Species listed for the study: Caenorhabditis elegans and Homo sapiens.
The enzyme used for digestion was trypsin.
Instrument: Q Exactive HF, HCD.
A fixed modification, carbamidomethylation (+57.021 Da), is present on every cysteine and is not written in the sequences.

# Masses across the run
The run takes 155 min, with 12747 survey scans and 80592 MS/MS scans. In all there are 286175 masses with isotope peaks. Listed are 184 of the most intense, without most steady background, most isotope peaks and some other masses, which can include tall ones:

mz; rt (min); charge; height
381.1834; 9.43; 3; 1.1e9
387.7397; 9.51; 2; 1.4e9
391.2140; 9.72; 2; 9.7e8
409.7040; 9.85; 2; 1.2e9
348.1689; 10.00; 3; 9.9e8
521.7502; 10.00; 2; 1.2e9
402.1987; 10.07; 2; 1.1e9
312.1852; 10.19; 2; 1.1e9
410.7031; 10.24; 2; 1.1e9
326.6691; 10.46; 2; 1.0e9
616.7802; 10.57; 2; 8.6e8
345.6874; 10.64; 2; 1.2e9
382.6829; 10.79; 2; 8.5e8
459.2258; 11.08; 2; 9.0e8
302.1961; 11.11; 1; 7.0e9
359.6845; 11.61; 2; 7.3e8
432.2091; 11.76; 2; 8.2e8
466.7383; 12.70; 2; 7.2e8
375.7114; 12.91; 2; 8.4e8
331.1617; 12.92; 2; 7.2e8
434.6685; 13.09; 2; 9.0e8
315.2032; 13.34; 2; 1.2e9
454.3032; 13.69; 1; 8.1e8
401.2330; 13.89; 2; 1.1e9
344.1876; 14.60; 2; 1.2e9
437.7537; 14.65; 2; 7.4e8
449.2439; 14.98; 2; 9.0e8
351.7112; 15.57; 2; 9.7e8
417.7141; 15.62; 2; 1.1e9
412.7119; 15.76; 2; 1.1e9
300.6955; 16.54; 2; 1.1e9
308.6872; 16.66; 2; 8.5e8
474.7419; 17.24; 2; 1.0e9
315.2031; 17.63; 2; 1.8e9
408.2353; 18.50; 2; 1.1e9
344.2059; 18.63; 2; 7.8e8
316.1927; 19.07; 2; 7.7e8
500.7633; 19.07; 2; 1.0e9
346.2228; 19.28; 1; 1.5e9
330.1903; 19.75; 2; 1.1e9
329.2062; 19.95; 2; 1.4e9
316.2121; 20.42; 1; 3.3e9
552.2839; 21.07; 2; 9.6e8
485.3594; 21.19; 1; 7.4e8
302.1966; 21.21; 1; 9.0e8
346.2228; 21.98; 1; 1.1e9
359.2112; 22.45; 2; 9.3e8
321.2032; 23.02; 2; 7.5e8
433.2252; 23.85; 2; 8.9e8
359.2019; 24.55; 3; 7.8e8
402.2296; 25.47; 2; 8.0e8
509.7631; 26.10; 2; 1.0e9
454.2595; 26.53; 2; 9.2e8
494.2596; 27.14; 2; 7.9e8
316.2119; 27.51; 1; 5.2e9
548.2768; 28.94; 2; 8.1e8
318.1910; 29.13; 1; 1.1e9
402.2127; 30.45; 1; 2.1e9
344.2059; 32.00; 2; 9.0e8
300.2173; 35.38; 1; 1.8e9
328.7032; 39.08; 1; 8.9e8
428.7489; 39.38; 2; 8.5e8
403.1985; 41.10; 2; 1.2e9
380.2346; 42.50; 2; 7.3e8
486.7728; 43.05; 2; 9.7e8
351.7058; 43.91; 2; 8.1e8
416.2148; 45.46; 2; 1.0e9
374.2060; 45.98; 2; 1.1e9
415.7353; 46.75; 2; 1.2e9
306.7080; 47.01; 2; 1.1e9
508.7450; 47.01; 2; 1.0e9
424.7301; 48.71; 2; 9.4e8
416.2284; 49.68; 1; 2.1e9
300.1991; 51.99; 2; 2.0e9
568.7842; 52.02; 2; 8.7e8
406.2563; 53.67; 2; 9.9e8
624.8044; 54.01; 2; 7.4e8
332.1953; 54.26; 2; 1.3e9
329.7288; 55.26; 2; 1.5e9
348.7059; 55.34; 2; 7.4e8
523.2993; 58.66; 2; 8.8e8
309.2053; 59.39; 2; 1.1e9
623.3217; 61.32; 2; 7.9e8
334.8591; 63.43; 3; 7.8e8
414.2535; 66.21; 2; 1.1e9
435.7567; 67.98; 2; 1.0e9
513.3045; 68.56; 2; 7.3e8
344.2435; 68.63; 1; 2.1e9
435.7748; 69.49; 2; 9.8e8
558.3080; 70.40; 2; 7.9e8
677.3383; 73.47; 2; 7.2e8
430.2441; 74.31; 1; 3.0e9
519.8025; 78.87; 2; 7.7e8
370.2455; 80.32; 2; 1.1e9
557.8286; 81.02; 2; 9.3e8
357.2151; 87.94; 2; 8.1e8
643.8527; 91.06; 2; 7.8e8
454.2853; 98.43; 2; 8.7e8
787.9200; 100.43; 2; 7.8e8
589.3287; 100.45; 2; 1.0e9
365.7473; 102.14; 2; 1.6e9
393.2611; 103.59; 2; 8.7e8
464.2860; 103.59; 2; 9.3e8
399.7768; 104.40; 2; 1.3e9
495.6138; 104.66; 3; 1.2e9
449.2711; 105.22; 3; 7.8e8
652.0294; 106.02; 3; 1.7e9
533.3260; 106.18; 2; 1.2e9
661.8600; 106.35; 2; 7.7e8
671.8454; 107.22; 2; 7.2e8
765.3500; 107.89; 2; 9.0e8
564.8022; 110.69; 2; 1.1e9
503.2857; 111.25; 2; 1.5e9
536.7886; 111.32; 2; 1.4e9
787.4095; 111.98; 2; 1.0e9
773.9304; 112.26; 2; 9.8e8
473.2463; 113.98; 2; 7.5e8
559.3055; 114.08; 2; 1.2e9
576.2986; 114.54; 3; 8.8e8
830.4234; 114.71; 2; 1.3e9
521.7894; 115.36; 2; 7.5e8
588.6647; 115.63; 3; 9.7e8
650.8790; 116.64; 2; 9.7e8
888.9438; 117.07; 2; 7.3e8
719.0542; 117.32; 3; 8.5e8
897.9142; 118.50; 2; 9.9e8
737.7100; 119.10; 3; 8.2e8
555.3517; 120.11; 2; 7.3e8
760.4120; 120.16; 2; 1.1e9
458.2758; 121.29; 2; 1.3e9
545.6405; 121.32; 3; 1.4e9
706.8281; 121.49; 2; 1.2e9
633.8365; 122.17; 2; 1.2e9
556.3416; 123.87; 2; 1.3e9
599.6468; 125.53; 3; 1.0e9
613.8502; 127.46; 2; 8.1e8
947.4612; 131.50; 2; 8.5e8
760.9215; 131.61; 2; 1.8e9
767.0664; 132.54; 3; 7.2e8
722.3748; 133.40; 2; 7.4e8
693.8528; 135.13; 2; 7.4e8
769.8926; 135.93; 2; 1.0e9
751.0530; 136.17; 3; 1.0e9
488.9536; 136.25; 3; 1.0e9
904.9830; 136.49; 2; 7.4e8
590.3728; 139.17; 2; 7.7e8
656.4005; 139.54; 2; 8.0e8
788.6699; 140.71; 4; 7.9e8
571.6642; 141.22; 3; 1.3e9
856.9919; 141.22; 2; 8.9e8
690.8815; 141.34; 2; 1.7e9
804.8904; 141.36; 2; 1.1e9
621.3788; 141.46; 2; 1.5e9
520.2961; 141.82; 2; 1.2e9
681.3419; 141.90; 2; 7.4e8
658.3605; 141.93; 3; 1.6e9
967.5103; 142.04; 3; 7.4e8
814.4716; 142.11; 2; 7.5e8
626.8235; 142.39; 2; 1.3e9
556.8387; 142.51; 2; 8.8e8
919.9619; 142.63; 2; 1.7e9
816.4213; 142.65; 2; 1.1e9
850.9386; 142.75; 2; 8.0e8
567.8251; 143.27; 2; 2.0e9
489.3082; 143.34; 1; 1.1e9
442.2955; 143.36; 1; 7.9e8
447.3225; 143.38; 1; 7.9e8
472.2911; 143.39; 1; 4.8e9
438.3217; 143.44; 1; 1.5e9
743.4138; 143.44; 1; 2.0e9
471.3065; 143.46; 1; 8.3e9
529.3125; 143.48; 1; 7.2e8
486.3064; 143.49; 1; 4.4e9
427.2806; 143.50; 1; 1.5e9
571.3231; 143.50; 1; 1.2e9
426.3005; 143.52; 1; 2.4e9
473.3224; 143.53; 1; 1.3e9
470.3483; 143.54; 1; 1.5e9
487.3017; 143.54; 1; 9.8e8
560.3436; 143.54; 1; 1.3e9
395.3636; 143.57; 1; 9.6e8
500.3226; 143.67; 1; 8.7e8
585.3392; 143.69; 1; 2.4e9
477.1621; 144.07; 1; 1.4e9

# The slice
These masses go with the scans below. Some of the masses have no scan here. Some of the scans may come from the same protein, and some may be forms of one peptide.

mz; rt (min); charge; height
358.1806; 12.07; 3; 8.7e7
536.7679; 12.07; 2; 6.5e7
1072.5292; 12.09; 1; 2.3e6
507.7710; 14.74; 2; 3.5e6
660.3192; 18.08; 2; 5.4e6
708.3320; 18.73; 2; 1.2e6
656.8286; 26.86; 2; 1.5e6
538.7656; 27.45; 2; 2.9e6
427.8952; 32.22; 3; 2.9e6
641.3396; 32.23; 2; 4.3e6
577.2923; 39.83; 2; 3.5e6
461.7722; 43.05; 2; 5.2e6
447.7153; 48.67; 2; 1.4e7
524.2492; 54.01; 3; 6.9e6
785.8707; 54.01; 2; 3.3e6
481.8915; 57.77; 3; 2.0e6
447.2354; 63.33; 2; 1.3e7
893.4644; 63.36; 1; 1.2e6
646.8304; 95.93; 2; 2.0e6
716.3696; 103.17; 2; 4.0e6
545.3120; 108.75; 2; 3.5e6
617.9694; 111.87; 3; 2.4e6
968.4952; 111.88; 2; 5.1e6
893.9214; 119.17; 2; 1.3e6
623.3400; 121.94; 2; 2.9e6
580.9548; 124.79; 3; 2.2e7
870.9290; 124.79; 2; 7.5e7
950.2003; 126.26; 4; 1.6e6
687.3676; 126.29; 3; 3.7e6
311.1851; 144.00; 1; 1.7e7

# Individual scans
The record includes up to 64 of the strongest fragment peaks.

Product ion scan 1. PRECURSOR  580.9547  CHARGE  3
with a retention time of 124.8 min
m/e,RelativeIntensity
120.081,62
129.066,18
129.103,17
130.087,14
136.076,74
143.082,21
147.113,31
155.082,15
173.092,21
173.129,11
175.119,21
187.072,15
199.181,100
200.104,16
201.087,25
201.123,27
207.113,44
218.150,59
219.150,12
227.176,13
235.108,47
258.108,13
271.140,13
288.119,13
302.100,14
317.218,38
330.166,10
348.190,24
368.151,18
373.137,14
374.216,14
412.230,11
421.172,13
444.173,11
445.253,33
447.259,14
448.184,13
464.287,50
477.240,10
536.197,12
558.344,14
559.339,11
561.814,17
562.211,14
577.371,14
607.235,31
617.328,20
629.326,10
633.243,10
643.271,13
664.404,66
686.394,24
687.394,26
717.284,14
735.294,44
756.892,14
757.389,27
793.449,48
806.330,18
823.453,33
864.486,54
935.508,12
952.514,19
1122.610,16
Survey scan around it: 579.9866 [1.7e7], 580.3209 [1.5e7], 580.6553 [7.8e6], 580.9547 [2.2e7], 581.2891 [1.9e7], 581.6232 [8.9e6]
Proposed sequence: YAGEDAAGAAAESLFVAK (confidence 99%)
Peak annotations:
120.081,imm F
129.066,internal AG
129.103,y1-H2O
130.087,y1-NH3
136.076,imm Y
143.082,internal AA
147.113,y1
173.092,internal AE-CO
187.072,internal GE
200.104,internal AAG
201.087,internal AE
201.123,y2-NH3
207.113,a2
218.150,y2
235.108,b2
258.108,internal AGE
271.140,internal AAGA
288.119,internal AES
302.100,internal GED
317.218,y3
330.166,internal ESL
348.190,internal SLF
373.137,internal AGED
421.172,b4
447.259,y4-NH3
464.287,y4
536.197,b5
577.371,y5
607.235,b6
664.404,y6
717.284,b8-H2O
735.294,b8
793.449,y7
806.330,b9
864.486,y8

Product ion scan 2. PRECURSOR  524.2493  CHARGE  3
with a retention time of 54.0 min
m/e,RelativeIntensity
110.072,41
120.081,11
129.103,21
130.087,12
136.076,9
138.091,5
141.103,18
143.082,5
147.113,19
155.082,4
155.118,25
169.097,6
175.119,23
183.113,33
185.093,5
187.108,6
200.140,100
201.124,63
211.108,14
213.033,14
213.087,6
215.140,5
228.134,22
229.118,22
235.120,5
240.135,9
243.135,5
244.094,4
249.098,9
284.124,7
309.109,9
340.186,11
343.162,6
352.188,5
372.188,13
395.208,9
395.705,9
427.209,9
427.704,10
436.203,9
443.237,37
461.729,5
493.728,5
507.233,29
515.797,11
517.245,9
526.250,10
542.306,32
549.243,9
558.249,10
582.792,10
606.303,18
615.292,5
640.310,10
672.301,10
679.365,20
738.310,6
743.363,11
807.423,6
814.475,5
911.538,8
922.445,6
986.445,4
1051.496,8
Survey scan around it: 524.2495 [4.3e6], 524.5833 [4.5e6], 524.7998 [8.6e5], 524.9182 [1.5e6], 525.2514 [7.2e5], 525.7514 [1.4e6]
Proposed sequence: NLDIEDQHVANM(ox)R (confidence 99%)
Peak annotations:
110.072,imm H
175.119,y1
200.140,a2
211.108,b2-NH3
228.134,b2
340.186,y6-CH4SO²⁺
343.162,b3
372.188,y6²⁺
427.704,y7-NH3²⁺
443.237,y4-CH4SO
461.729,y8-CH4SO²⁺
493.728,y8²⁺
507.233,y4
526.250,y9-CH4SO²⁺
542.306,y5-CH4SO
549.243,y9-H2O²⁺
558.249,y9²⁺
606.303,y5
640.310,y11-CH4SO²⁺
672.301,y11²⁺
679.365,y6-CH4SO
743.363,y6
807.423,y7-CH4SO
922.445,y8-CH4SO
986.445,y8
1051.496,y9-CH4SO

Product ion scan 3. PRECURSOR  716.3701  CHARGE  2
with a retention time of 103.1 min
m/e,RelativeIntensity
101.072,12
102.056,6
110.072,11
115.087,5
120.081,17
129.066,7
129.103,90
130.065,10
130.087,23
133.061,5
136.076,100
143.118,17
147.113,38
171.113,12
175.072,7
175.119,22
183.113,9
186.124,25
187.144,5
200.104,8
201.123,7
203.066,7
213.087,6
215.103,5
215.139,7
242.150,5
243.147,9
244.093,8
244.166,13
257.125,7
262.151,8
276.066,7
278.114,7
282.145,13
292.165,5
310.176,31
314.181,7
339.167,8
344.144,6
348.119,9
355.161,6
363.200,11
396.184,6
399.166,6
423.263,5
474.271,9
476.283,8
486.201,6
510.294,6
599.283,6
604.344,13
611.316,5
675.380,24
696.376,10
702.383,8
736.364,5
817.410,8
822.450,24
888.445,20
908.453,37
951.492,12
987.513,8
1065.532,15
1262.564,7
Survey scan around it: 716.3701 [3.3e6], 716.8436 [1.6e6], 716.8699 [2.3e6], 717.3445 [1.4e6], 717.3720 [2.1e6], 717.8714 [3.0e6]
Proposed sequence: (pyro)-QVAGGKPDWSLYK (confidence 99%)
Peak annotations:
101.072,imm Q
129.103,y1-H2O
130.087,y1-NH3
136.076,imm Y
147.113,y1
183.113,a2
243.147,internal GGK
282.145,b3
292.165,y2-H2O
310.176,y2
314.181,internal AGGK
339.167,b4
396.184,b5
399.166,internal PDW
423.263,y3
486.201,internal PDWS
510.294,y4
599.283,internal PDWSL
611.316,y11²⁺
696.376,y5
736.364,b8
908.453,y7
Further peaks fit a co-eluting peptide: AVDCVADLDLADR, 2+, precursor 716.84. Ions: b2 171.113, y1 175.119, y4 474.271, y6 702.383, y7 817.410, y8 888.445, y9 987.513, y11 1262.564

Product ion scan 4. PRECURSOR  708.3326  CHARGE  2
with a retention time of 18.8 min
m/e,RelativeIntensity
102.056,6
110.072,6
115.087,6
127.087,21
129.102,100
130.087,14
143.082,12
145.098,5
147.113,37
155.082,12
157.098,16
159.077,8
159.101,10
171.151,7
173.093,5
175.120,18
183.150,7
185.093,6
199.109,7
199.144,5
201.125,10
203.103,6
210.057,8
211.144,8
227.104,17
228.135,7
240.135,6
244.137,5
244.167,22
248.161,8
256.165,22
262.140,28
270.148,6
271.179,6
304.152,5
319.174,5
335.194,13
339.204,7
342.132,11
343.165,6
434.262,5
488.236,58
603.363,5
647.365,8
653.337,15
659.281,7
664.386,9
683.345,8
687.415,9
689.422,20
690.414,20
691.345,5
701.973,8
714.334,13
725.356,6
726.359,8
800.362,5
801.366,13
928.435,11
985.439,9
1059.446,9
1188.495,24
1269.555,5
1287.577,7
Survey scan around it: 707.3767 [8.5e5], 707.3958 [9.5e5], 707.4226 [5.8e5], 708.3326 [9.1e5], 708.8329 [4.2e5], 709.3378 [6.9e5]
Proposed sequence: KVEEESPEPEDK (confidence 99%)
Peak annotations:
102.056,imm E
129.102,y1-H2O
130.087,y1-NH3
147.113,y1
211.144,b2-NH3
262.140,y2
339.204,b3-H2O
342.132,internal PED
488.236,y4
714.334,y6
801.366,y7
928.435,b8
1059.446,y9
1188.495,y10
1269.555,b11
1287.577,y11

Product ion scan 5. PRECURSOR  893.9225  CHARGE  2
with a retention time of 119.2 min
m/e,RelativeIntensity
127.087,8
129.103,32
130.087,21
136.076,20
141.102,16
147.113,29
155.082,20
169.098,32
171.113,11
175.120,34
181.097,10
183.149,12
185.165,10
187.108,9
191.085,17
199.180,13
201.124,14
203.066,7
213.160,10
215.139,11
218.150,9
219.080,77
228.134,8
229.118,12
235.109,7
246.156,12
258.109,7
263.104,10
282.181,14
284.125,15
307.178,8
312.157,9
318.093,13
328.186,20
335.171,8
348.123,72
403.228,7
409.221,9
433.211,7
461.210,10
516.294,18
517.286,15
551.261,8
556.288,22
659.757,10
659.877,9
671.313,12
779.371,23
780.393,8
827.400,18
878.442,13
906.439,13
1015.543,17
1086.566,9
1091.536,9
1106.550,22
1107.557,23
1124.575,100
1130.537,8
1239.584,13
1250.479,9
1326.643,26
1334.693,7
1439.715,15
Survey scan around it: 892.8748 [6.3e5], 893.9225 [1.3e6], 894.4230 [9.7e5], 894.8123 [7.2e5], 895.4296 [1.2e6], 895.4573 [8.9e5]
Proposed sequence: M(ox)AEISDPTVGVDFYAR (confidence 99%)
Peak annotations:
136.076,imm Y
155.082,b2-CH4SO
175.120,y1
191.085,a2
201.124,internal IS
203.066,internal SD
219.080,b2
235.109,internal YA
246.156,y2
263.104,internal DF
284.125,b3-CH4SO
348.123,b3
409.221,y3
433.211,a4
461.210,b4
556.288,y4
671.313,y5
827.400,y7
1106.550,y10-H2O
1107.557,y10-NH3
1124.575,y10
1239.584,y11
1326.643,y12
1439.715,y13

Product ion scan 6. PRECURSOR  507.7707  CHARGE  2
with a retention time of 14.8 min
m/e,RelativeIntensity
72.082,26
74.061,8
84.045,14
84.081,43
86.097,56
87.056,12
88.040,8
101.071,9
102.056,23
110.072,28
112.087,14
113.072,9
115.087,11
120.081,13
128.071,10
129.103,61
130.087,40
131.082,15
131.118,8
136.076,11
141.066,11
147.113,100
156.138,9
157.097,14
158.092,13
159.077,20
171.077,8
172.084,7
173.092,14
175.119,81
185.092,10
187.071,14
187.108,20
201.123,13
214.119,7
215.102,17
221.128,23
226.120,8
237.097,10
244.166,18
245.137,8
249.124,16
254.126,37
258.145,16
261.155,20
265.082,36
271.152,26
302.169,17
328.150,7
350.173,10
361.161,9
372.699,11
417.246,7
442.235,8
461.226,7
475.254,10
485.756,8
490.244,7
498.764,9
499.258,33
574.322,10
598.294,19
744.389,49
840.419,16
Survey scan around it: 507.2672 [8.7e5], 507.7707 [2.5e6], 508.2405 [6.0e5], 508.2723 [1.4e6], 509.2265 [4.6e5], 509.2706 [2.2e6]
Proposed sequence: NRPTEIER (confidence 75%); alternatively none of these (confidence 25%)
Peak annotations:
74.061,imm T
84.045,imm E-H2O
86.097,imm L/I
87.056,a1
102.056,imm E
112.087,imm R-NH3
158.092,y1-NH3
175.119,y1
254.126,b2-NH3
271.152,b2
328.150,internal PTE
372.699,y6²⁺
417.246,y3
442.235,y7-NH3²⁺
498.764,prec-H2O²⁺
499.258,prec-NH3²⁺
598.294,b5
744.389,y6
840.419,b7

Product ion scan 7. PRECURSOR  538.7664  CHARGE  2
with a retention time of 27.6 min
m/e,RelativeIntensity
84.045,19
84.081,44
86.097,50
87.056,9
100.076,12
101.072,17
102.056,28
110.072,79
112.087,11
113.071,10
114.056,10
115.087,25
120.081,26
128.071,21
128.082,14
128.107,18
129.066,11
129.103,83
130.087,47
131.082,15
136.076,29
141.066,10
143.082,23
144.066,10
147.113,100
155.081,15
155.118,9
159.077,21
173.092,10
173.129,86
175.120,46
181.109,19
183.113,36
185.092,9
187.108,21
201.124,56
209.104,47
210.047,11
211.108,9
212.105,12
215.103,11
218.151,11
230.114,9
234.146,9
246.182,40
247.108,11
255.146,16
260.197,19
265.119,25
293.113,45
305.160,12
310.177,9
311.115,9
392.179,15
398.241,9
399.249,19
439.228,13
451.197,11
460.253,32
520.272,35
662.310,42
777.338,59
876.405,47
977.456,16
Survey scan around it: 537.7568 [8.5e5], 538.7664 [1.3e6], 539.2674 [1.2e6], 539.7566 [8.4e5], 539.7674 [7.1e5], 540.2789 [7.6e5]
Proposed sequence: VTVDSDTSPR (confidence 99%)
Peak annotations:
112.087,imm R-NH3
173.129,a2
175.120,y1
183.113,b2-H2O
201.124,b2
255.146,y2-NH3
460.253,y4
662.310,y6
777.338,y7
876.405,y8
977.456,y9

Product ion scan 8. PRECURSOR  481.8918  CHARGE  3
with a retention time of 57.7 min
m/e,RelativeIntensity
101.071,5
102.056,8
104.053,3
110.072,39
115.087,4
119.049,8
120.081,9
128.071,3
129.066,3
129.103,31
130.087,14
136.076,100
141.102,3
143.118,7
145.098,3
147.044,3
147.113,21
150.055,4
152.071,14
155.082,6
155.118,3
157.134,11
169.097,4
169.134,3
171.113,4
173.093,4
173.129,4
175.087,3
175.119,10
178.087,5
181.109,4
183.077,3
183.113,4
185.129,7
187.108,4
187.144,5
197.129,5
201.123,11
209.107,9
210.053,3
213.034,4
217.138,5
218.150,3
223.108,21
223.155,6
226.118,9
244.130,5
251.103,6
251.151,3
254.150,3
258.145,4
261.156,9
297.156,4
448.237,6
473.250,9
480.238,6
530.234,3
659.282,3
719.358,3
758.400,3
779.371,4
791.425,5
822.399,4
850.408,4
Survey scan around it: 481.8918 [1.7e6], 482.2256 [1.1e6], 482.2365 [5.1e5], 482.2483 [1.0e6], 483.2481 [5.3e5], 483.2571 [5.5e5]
Proposed sequence: YSYAHAEITM(ox)NK (confidence 90%)
Peak annotations:
102.056,imm E
104.053,imm M
110.072,imm H
129.103,y1-H2O
130.087,y1-NH3
136.076,imm Y
147.113,y1
223.108,a2
244.130,y2-NH3
251.103,b2
261.156,y2
448.237,y8-CH4SO²⁺
480.238,y8²⁺
758.400,y7-CH4SO
822.399,y7

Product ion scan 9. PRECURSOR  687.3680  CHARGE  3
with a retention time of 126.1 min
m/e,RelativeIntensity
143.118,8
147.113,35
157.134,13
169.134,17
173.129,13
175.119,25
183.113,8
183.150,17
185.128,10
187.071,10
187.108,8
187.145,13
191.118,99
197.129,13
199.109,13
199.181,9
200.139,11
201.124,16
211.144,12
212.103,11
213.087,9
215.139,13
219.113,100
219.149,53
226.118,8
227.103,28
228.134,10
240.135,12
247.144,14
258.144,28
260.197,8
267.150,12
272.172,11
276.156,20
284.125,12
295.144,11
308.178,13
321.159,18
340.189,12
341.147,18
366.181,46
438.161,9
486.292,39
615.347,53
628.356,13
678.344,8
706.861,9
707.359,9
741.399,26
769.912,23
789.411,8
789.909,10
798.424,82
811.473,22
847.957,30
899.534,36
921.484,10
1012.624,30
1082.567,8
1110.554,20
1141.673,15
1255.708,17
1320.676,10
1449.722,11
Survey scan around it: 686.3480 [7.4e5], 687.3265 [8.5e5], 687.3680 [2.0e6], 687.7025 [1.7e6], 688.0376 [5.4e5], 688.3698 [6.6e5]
Proposed sequence: AFFVGGPENELGTRVPIEK (confidence 99%)
Peak annotations:
147.113,y1
169.134,internal VP-CO
183.150,internal PI-CO
191.118,a2
197.129,internal VP
199.109,internal PE-CO
211.144,internal PI
212.103,internal GGP
219.113,b2
219.149,internal FV-CO
227.103,internal PE
247.144,internal FV
258.144,y2-H2O
267.150,internal FF-CO
276.156,y2
284.125,internal GPE
295.144,internal FF
340.189,internal PIE
341.147,internal PEN
366.181,b3
486.292,y4
628.356,y11²⁺
741.399,y13²⁺
769.912,y14²⁺
789.411,y15-H2O²⁺
789.909,y15-NH3²⁺
798.424,y15²⁺
847.957,y16²⁺
899.534,y8
921.484,y17²⁺
1012.624,y9
1141.673,y10
1255.708,y11

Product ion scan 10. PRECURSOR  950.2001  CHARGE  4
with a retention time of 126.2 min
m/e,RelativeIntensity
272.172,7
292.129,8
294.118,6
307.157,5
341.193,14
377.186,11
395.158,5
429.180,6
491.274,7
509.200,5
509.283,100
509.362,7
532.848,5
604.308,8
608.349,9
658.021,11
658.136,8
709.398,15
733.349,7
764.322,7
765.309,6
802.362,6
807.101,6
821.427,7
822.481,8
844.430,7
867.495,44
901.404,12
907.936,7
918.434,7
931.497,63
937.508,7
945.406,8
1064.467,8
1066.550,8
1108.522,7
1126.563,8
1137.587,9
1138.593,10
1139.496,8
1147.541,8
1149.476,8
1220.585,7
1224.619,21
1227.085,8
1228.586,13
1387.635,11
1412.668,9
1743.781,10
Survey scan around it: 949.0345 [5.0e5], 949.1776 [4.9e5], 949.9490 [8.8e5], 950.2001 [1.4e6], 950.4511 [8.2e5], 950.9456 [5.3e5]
Proposed sequence: FTQLNENAQTPTYGSEEAAGADLYSAEDITVPAHGK via the M+2 peak (confidence 90%)
Peak annotations:
341.193,y3
377.186,b3
509.283,y5
604.308,b5
608.349,y6
709.398,y7
733.349,b6
822.481,y8
901.404,b8-NH3
918.434,b8
937.508,y9
1066.550,y10
1137.587,y11
1138.593,y11 M+1
1147.541,b10
1224.619,y12

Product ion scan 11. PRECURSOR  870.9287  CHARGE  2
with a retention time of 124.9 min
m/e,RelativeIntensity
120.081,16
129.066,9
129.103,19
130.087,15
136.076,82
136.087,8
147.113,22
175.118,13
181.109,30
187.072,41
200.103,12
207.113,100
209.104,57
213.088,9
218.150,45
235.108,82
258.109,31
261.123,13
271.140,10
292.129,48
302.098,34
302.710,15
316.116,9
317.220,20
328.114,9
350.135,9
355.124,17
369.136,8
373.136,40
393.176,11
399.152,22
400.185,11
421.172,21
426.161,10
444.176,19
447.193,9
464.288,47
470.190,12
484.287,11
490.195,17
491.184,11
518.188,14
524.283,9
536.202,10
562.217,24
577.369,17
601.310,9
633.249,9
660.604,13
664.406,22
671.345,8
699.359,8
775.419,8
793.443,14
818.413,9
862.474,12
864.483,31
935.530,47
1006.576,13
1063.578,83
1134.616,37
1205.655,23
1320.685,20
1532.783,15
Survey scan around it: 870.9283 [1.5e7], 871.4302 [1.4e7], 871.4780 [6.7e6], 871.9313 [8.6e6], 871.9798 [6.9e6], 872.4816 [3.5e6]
Same neutral mass as scan 1, at another charge and at about the same time. The peaks in common include that scan's y1, y2, y3, y4, y5, y6, y7 and y8.
Proposed sequence: YAGEDAAGAAAESLFVAK (confidence 99%)
Peak annotations:
120.081,imm F
129.066,internal AG
129.103,y1-H2O
130.087,y1-NH3
136.076,imm Y
147.113,y1
187.072,internal GE
200.103,internal AAG
207.113,a2
218.150,y2
235.108,b2
258.109,internal AGE
271.140,internal AAGA
292.129,b3
302.098,internal GED
316.116,internal EDA
317.220,y3
373.136,internal AGED
393.176,a4
421.172,b4
464.288,y4
518.188,b5-H2O
536.202,b5
577.369,y5
664.406,y6
793.443,y7
864.483,y8
935.530,y9
1063.578,y11
1134.616,y12
1205.655,y13
1320.685,y14

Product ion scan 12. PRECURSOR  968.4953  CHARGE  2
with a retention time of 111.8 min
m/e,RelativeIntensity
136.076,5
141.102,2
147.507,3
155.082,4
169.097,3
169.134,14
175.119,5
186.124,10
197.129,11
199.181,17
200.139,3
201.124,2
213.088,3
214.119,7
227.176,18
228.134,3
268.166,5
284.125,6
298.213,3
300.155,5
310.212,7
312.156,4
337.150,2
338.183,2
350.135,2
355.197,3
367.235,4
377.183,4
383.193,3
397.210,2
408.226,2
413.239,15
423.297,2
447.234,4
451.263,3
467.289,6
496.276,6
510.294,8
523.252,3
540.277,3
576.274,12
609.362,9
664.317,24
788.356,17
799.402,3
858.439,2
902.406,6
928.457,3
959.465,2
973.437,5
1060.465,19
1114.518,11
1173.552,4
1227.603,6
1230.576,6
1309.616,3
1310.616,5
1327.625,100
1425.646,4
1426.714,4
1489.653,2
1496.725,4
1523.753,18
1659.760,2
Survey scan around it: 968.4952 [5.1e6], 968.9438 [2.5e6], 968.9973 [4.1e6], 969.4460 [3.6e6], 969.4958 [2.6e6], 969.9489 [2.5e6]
Proposed sequence: LLADPVPGISANPDESNAR (confidence 99%)
Peak annotations:
155.082,internal PG
169.134,internal PV-CO
175.119,y1
197.129,internal PV
199.181,a2
201.124,internal IS
213.088,internal DP
227.176,b2
268.166,internal PGI
284.125,internal ADP
298.213,b3
300.155,internal LAD
312.156,internal DPV
355.197,internal PGIS
367.235,internal VPGI
383.193,internal ADPV
397.210,internal LADP
413.239,b4
447.234,y4
510.294,b5
540.277,internal PGISAN
576.274,y5
609.362,b6
664.317,y13²⁺
788.356,y7
902.406,y8
973.437,y9
1060.465,y10
1173.552,y11
1230.576,y12
1309.616,y13-H2O
1310.616,y13-H2O M+1
1327.625,y13
1523.753,y15

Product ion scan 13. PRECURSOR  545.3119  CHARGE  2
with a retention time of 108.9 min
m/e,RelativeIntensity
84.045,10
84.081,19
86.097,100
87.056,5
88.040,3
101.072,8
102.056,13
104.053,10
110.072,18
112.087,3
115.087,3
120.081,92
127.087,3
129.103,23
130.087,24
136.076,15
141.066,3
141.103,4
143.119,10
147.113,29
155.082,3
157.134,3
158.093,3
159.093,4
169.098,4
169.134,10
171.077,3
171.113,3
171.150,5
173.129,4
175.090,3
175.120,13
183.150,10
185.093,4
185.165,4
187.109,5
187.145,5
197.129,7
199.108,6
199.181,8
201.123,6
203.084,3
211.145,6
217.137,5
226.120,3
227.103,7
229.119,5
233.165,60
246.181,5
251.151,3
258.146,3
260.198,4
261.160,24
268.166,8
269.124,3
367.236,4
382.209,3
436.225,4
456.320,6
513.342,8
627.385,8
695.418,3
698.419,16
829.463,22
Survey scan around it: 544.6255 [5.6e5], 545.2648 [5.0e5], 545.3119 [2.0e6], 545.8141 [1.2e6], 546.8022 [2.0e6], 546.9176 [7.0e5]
Proposed sequence: FLMANGPLVK (confidence 99%)
Peak annotations:
84.081,imm K-NH3
86.097,imm L/I
87.056,imm N
104.053,imm M
120.081,imm F
127.087,internal GP-CO
129.103,y1-H2O
130.087,y1-NH3
147.113,y1
155.082,internal GP
175.090,internal MA-CO
183.150,internal PL-CO
203.084,internal MA
211.145,internal PL
233.165,a2
246.181,y2
261.160,b2
268.166,internal GPL
269.124,internal NGP
367.236,internal GPLV
382.209,internal NGPL
456.320,y4
513.342,y5
627.385,y6
698.419,y7
829.463,y8

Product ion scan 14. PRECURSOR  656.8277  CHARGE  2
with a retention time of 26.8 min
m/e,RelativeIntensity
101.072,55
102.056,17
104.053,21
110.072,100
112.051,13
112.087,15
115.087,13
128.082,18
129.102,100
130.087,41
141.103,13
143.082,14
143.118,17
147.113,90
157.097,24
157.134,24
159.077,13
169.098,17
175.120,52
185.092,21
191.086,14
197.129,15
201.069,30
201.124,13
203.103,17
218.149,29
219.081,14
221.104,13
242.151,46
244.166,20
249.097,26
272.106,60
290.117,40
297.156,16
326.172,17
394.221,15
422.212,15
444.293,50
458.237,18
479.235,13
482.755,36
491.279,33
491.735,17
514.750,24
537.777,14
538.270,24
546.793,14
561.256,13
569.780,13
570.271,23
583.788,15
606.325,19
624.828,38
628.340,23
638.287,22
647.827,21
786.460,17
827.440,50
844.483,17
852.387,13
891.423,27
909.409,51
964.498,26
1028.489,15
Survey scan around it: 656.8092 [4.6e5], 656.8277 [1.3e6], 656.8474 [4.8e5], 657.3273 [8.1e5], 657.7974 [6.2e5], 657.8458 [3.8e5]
Proposed sequence: GVQHGM(ox)QDIGVR (confidence 99%)
Peak annotations:
101.072,imm Q
104.053,imm M
110.072,imm H
112.087,imm R-NH3
129.102,a2
157.097,b2
175.120,y1
394.221,a4
422.212,b4
444.293,y4
479.235,b5
482.755,y9-CH4SO²⁺
514.750,y9²⁺
561.256,b11-NH3²⁺
569.780,b11²⁺
570.271,y10-NH3²⁺
624.828,prec-CH4SO²⁺
647.827,prec-H2O²⁺
827.440,y8-CH4SO
891.423,y8
964.498,y9-CH4SO
1028.489,y9

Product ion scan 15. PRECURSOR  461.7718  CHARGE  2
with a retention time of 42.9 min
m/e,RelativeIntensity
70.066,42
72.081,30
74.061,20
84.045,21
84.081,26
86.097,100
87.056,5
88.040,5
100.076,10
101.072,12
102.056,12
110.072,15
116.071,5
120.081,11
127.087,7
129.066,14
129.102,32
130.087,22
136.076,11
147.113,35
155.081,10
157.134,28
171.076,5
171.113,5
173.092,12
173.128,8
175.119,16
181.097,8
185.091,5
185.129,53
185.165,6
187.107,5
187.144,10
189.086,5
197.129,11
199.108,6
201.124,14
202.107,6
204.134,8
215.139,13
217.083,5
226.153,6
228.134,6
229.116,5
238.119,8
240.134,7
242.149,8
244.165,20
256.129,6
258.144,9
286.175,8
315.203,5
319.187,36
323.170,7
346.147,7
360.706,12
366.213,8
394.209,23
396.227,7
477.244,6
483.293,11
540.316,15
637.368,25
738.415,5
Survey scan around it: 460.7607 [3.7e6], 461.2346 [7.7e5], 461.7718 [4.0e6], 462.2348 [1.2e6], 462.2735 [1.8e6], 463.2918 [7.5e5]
Proposed sequence: LATPGPAAPK (confidence 99%)
Peak annotations:
70.066,imm P
74.061,imm T
84.081,imm K-NH3
86.097,imm L/I
127.087,internal PG-CO
129.102,y1-H2O
130.087,y1-NH3
147.113,y1
155.081,internal PG
157.134,a2
171.113,internal TP-CO
173.092,internal AT
181.097,internal TP-H2O
185.129,b2
199.108,internal TP
226.153,y2-H2O
238.119,internal TPG-H2O
240.134,internal PAA
242.149,y5²⁺
244.165,y2
256.129,internal TPG
286.175,b3
315.203,y3
319.187,y7²⁺
323.170,internal PGPA
360.706,y8-H2O²⁺
394.209,internal PGPAA
396.227,y9-H2O²⁺
483.293,y5
540.316,y6
637.368,y7
738.415,y8

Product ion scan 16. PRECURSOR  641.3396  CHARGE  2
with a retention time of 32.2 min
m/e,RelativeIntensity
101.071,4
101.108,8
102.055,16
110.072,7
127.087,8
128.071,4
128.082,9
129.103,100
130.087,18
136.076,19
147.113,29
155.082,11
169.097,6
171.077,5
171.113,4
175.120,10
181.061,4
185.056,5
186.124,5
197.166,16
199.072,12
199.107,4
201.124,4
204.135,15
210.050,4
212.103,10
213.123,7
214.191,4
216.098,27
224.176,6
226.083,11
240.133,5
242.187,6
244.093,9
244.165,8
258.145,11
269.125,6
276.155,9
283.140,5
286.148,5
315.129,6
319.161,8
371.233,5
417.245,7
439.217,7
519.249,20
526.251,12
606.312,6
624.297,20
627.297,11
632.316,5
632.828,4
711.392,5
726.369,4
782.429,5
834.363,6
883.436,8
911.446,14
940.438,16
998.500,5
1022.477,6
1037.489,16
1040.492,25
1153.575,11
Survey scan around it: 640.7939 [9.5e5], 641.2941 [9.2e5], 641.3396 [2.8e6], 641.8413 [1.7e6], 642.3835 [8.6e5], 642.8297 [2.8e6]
Proposed sequence: KIEGQVTSYEK (confidence 99%)
Peak annotations:
101.071,imm Q
101.108,a1
102.055,imm E
129.103,y1-H2O
130.087,y1-NH3
136.076,imm Y
147.113,y1
214.191,a2
224.176,b2-H2O
242.187,b2
258.145,y2-H2O
276.155,y2
315.129,internal EGQ
371.233,b3
439.217,y3
526.251,y4
627.297,y5
632.828,prec-NH3²⁺
726.369,y6
911.446,y8
1022.477,y9-H2O
1040.492,y9
1153.575,y10

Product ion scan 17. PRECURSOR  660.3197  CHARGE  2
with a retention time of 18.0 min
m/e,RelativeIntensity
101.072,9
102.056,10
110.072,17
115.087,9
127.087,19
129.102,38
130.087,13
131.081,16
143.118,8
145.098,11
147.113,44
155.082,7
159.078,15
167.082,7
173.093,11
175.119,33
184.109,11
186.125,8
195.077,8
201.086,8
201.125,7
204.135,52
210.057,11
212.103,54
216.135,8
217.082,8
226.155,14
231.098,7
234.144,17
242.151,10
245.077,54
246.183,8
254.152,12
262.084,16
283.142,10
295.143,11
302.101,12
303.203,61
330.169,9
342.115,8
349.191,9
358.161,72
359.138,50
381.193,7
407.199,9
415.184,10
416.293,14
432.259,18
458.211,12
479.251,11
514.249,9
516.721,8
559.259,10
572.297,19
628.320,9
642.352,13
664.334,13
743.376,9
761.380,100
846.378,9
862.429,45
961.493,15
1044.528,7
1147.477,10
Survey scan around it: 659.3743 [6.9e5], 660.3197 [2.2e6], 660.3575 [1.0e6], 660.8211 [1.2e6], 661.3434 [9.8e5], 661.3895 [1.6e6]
Proposed sequence: PNM(ox)VTPGQSSASK (confidence 99%)
Peak annotations:
101.072,imm Q
129.102,y1-H2O
130.087,y1-NH3
147.113,y1
184.109,a2
195.077,b2-NH3
212.103,b2
216.135,y2-H2O
234.144,y2
283.142,internal PGQ
295.143,b3-CH4SO
342.115,b3-NH3
359.138,b3
381.193,y8²⁺
458.211,b4
479.251,y5
559.259,b5
628.320,prec-CH4SO²⁺
664.334,y7
743.376,y8-H2O
761.380,y8
862.429,y9
961.493,y10
1044.528,y11-CH4SO

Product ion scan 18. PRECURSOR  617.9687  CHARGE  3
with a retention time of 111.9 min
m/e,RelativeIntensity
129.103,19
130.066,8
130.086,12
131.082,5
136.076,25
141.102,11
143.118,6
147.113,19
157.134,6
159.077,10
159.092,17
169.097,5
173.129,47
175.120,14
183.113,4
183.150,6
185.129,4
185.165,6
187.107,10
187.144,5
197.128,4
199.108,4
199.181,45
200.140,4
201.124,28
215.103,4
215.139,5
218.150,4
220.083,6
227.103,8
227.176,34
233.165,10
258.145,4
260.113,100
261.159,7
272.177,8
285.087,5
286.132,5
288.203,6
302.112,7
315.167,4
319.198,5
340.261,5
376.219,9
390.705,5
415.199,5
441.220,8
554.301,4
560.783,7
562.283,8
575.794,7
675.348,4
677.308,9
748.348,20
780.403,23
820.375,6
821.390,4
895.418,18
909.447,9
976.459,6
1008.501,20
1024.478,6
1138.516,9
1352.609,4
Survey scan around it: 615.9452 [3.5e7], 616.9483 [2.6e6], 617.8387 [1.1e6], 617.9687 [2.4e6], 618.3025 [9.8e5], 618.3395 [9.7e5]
Proposed sequence: SILWDVNDEPEIHER (confidence 99%)
Peak annotations:
159.092,imm W
173.129,a2
175.120,y1
183.113,b2-H2O
201.124,b2
390.705,y6²⁺
415.199,internal LWD
441.220,y3
554.301,y4
780.403,y6
909.447,y7
1024.478,y8
1138.516,y9
1352.609,y11

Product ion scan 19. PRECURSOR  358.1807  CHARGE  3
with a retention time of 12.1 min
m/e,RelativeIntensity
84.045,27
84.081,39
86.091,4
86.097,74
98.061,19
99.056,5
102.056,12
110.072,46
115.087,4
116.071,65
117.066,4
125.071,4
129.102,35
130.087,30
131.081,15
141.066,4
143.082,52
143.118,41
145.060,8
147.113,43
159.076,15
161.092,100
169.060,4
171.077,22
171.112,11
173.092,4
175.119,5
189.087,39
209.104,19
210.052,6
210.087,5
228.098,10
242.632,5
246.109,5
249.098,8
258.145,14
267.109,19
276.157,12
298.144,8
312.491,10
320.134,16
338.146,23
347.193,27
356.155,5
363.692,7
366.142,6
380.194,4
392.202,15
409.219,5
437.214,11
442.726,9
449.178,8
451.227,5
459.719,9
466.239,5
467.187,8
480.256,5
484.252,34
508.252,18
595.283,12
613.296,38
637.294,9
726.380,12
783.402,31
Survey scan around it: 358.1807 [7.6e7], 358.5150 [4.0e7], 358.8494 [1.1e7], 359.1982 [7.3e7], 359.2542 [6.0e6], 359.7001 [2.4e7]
Proposed sequence: TSTGIEHAEK (confidence 99%)
Peak annotations:
84.045,imm E-H2O
84.081,imm K-NH3
86.097,imm L/I
102.056,imm E
110.072,imm H
129.102,y1-H2O
130.087,y1-NH3
131.081,internal TG-CO
141.066,internal TG-H2O
143.118,internal GI-CO
147.113,y1
159.076,internal TG
161.092,a2
171.077,b2-H2O
171.112,internal GI
189.087,b2
209.104,internal HA
228.098,internal STG-H2O
242.632,y4²⁺
246.109,internal STG
249.098,internal EH-H2O
258.145,y2-H2O
267.109,internal EH
276.157,y2
298.144,y5-H2O²⁺
320.134,internal EHA-H2O
338.146,internal EHA
347.193,y3
363.692,y6²⁺
380.194,internal IEH
392.202,y7²⁺
437.214,internal GIEH
442.726,y8²⁺
451.227,internal IEHA
466.239,y4-H2O
467.187,internal EHAE
484.252,y4
595.283,y5-H2O
613.296,y5
726.380,y6
783.402,y7

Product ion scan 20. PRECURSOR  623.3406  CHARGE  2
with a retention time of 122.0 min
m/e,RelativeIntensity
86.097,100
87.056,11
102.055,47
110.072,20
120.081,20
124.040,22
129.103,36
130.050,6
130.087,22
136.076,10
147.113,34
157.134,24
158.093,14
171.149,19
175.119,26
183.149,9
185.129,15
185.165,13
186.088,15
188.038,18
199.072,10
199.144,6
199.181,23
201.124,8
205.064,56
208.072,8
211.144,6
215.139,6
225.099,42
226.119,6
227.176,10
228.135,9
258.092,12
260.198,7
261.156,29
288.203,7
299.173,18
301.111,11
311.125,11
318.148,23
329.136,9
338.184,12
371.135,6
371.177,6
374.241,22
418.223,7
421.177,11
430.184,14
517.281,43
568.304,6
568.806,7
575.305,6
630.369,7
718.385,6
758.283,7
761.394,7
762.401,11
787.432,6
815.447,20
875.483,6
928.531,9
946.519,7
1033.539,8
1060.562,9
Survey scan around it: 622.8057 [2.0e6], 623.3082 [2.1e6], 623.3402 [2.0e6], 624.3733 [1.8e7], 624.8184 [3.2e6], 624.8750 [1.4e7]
Proposed sequence: GM(ox)LLGQLPCLK (confidence 99%)
Peak annotations:
86.097,imm L/I
129.103,y1-H2O
130.087,y1-NH3
147.113,y1
205.064,b2
260.198,y2
299.173,internal LGQ
318.148,b3
371.177,internal LPC
517.281,y4
630.369,y5
815.447,y7
928.531,y8

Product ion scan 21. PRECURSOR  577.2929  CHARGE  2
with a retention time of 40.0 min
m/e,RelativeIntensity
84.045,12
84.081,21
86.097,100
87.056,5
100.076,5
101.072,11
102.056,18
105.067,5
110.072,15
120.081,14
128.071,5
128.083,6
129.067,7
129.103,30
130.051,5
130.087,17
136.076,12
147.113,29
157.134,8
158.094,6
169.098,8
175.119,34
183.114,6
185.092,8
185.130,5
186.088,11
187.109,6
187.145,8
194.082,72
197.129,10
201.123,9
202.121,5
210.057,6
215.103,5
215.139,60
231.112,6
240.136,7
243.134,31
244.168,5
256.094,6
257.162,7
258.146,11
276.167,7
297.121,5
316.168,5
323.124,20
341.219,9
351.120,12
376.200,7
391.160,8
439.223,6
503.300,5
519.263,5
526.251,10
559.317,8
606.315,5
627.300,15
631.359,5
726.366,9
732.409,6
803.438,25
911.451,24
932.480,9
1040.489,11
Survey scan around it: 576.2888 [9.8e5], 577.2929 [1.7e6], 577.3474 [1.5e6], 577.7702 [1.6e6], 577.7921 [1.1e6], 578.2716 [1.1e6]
Compared with scan 16, the neutral mass is about 128.09 Da lighter. The peaks in common include that scan's y1, y3, y4, y5, y6, y8 and y9. Moved by the same mass: that scan's b3 to 243.134 (b2 here).
Proposed sequence: IEGQVTSYEK (confidence 99%)
Peak annotations:
84.045,imm E-H2O
84.081,imm K-NH3
86.097,imm L/I
101.072,imm Q
102.056,imm E
129.103,y1-H2O
130.087,y1-NH3
136.076,imm Y
147.113,y1
215.139,a2
243.134,b2
258.146,y2-H2O
439.223,y3
526.251,y4
627.300,y5
726.366,y6
911.451,y8
1040.489,y9

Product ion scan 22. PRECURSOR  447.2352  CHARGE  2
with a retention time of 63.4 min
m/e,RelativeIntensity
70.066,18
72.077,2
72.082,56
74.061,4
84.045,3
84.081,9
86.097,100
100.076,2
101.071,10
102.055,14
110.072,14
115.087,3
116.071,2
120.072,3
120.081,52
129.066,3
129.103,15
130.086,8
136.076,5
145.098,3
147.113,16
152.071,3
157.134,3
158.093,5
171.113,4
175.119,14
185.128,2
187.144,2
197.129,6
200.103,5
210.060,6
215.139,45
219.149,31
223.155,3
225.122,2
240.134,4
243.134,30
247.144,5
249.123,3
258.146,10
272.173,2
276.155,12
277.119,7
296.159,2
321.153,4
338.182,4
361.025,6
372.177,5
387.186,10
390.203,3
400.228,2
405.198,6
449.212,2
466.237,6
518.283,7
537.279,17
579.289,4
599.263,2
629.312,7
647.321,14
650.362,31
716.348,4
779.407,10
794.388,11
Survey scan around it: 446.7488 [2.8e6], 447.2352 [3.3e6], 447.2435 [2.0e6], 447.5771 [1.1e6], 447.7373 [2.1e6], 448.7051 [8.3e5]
Proposed sequence: VFELEEK (confidence 99%)
Peak annotations:
72.082,imm V
84.045,imm E-H2O
84.081,imm K-NH3
86.097,imm L/I
102.055,imm E
120.081,imm F
129.103,y1-H2O
130.086,y1-NH3
147.113,y1
215.139,internal EL-CO
219.149,a2
225.122,internal EL-H2O
243.134,internal EL
247.144,b2
249.123,internal FE-CO
258.146,y2-H2O
276.155,y2
277.119,internal FE
372.177,internal ELE
387.186,y3-H2O
390.203,internal FEL
405.198,y3
518.283,y4
629.312,y5-H2O
647.321,y5
794.388,y6

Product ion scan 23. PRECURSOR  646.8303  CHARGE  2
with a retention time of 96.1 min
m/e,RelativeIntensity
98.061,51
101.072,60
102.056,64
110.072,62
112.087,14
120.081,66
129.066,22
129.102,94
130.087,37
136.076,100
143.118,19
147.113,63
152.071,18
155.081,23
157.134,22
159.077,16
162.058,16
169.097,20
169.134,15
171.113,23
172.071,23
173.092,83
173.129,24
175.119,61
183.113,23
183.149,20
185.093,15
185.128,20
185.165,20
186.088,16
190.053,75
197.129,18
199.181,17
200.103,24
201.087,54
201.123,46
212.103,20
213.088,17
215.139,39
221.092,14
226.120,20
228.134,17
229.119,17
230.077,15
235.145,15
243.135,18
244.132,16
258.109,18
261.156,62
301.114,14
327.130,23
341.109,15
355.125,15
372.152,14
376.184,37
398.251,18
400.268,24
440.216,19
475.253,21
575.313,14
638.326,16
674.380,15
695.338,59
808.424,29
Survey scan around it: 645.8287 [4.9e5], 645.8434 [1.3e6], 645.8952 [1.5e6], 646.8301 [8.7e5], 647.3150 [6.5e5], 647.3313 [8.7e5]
Proposed sequence: AEGNLLGYVDNK (confidence 99%)
Peak annotations:
102.056,imm E
129.102,y1-H2O
130.087,y1-NH3
136.076,imm Y
147.113,y1
173.092,a2
201.087,b2
244.132,y2-NH3
258.109,b3
261.156,y2
301.114,internal EGN
355.125,b4-NH3
372.152,b4
376.184,y3
475.253,y4
695.338,y6
808.424,y7

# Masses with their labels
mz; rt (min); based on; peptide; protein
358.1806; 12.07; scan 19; TSTGIEHAEK; nduv-3
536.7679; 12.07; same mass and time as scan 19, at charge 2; TSTGIEHAEK; nduv-3
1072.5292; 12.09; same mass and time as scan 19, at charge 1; TSTGIEHAEK; nduv-3
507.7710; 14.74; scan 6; NRPTEIER (uncertain); egl-45, if the peptide is right
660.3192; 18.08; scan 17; PNM(ox)VTPGQSSASK; aldo-2
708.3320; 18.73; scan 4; KVEEESPEPEDK; ent-1
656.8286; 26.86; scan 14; GVQHGM(ox)QDIGVR; T22D1.3
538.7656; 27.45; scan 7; VTVDSDTSPR; eps-8
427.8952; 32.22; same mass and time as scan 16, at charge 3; KIEGQVTSYEK; egl-45
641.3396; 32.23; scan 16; KIEGQVTSYEK; egl-45
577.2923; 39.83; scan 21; IEGQVTSYEK; egl-45
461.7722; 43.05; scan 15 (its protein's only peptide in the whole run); LATPGPAAPK; Uncharacterized protein (O62323) (rests on one peptide)
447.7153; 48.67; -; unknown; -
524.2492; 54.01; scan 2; NLDIEDQHVANM(ox)R; egl-45
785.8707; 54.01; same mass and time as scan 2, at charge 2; NLDIEDQHVANM(ox)R; egl-45
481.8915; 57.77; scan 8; YSYAHAEITM(ox)NK; nduv-3
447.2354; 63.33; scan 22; VFELEEK; mff-2
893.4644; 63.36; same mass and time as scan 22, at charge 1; VFELEEK; mff-2
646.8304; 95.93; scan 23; AEGNLLGYVDNK; nsph-3.2
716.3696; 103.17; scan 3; (pyro)-QVAGGKPDWSLYK; nduv-3
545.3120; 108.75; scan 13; FLMANGPLVK; gdi-1
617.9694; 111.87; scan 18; SILWDVNDEPEIHER; Sulfatase domain-containing protein (O62436)
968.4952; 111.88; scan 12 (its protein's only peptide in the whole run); LLADPVPGISANPDESNAR; ubc-13 (rests on one peptide)
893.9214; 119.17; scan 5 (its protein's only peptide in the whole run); M(ox)AEISDPTVGVDFYAR; rab-39 (rests on one peptide)
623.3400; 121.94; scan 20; GM(ox)LLGQLPCLK; gst-10
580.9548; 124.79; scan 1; YAGEDAAGAAAESLFVAK; aldo-2
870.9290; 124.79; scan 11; YAGEDAAGAAAESLFVAK; aldo-2
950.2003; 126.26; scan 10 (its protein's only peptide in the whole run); FTQLNENAQTPTYGSEEAAGADLYSAEDITVPAHGK via the M+2 peak; dut-1 (rests on one peptide)
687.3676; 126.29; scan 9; AFFVGGPENELGTRVPIEK; fah-1
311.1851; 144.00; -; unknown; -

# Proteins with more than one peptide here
- Scans 1, 11 and 17: 2 peptides of Fructose-bisphosphate aldolase 2 (aldo-2, P46563). These scans cover residues 234-246 and 346-363 of its 366 residues.
- Scans 2, 16 and 21: 3 peptides of Eukaryotic translation initiation factor 3 subunit A (egl-45, P34339). These scans cover residues 351-363 and 560-570 of its 1076 residues. Scan 6 may belong here too.
- Scans 3, 8 and 19: 3 peptides of NADH dehydrogenase [ubiquinone] flavoprotein 3, mitochondrial (nduv-3, Q95XG6). These scans cover residues 19-28, 31-43 and 53-64 of its 83 residues.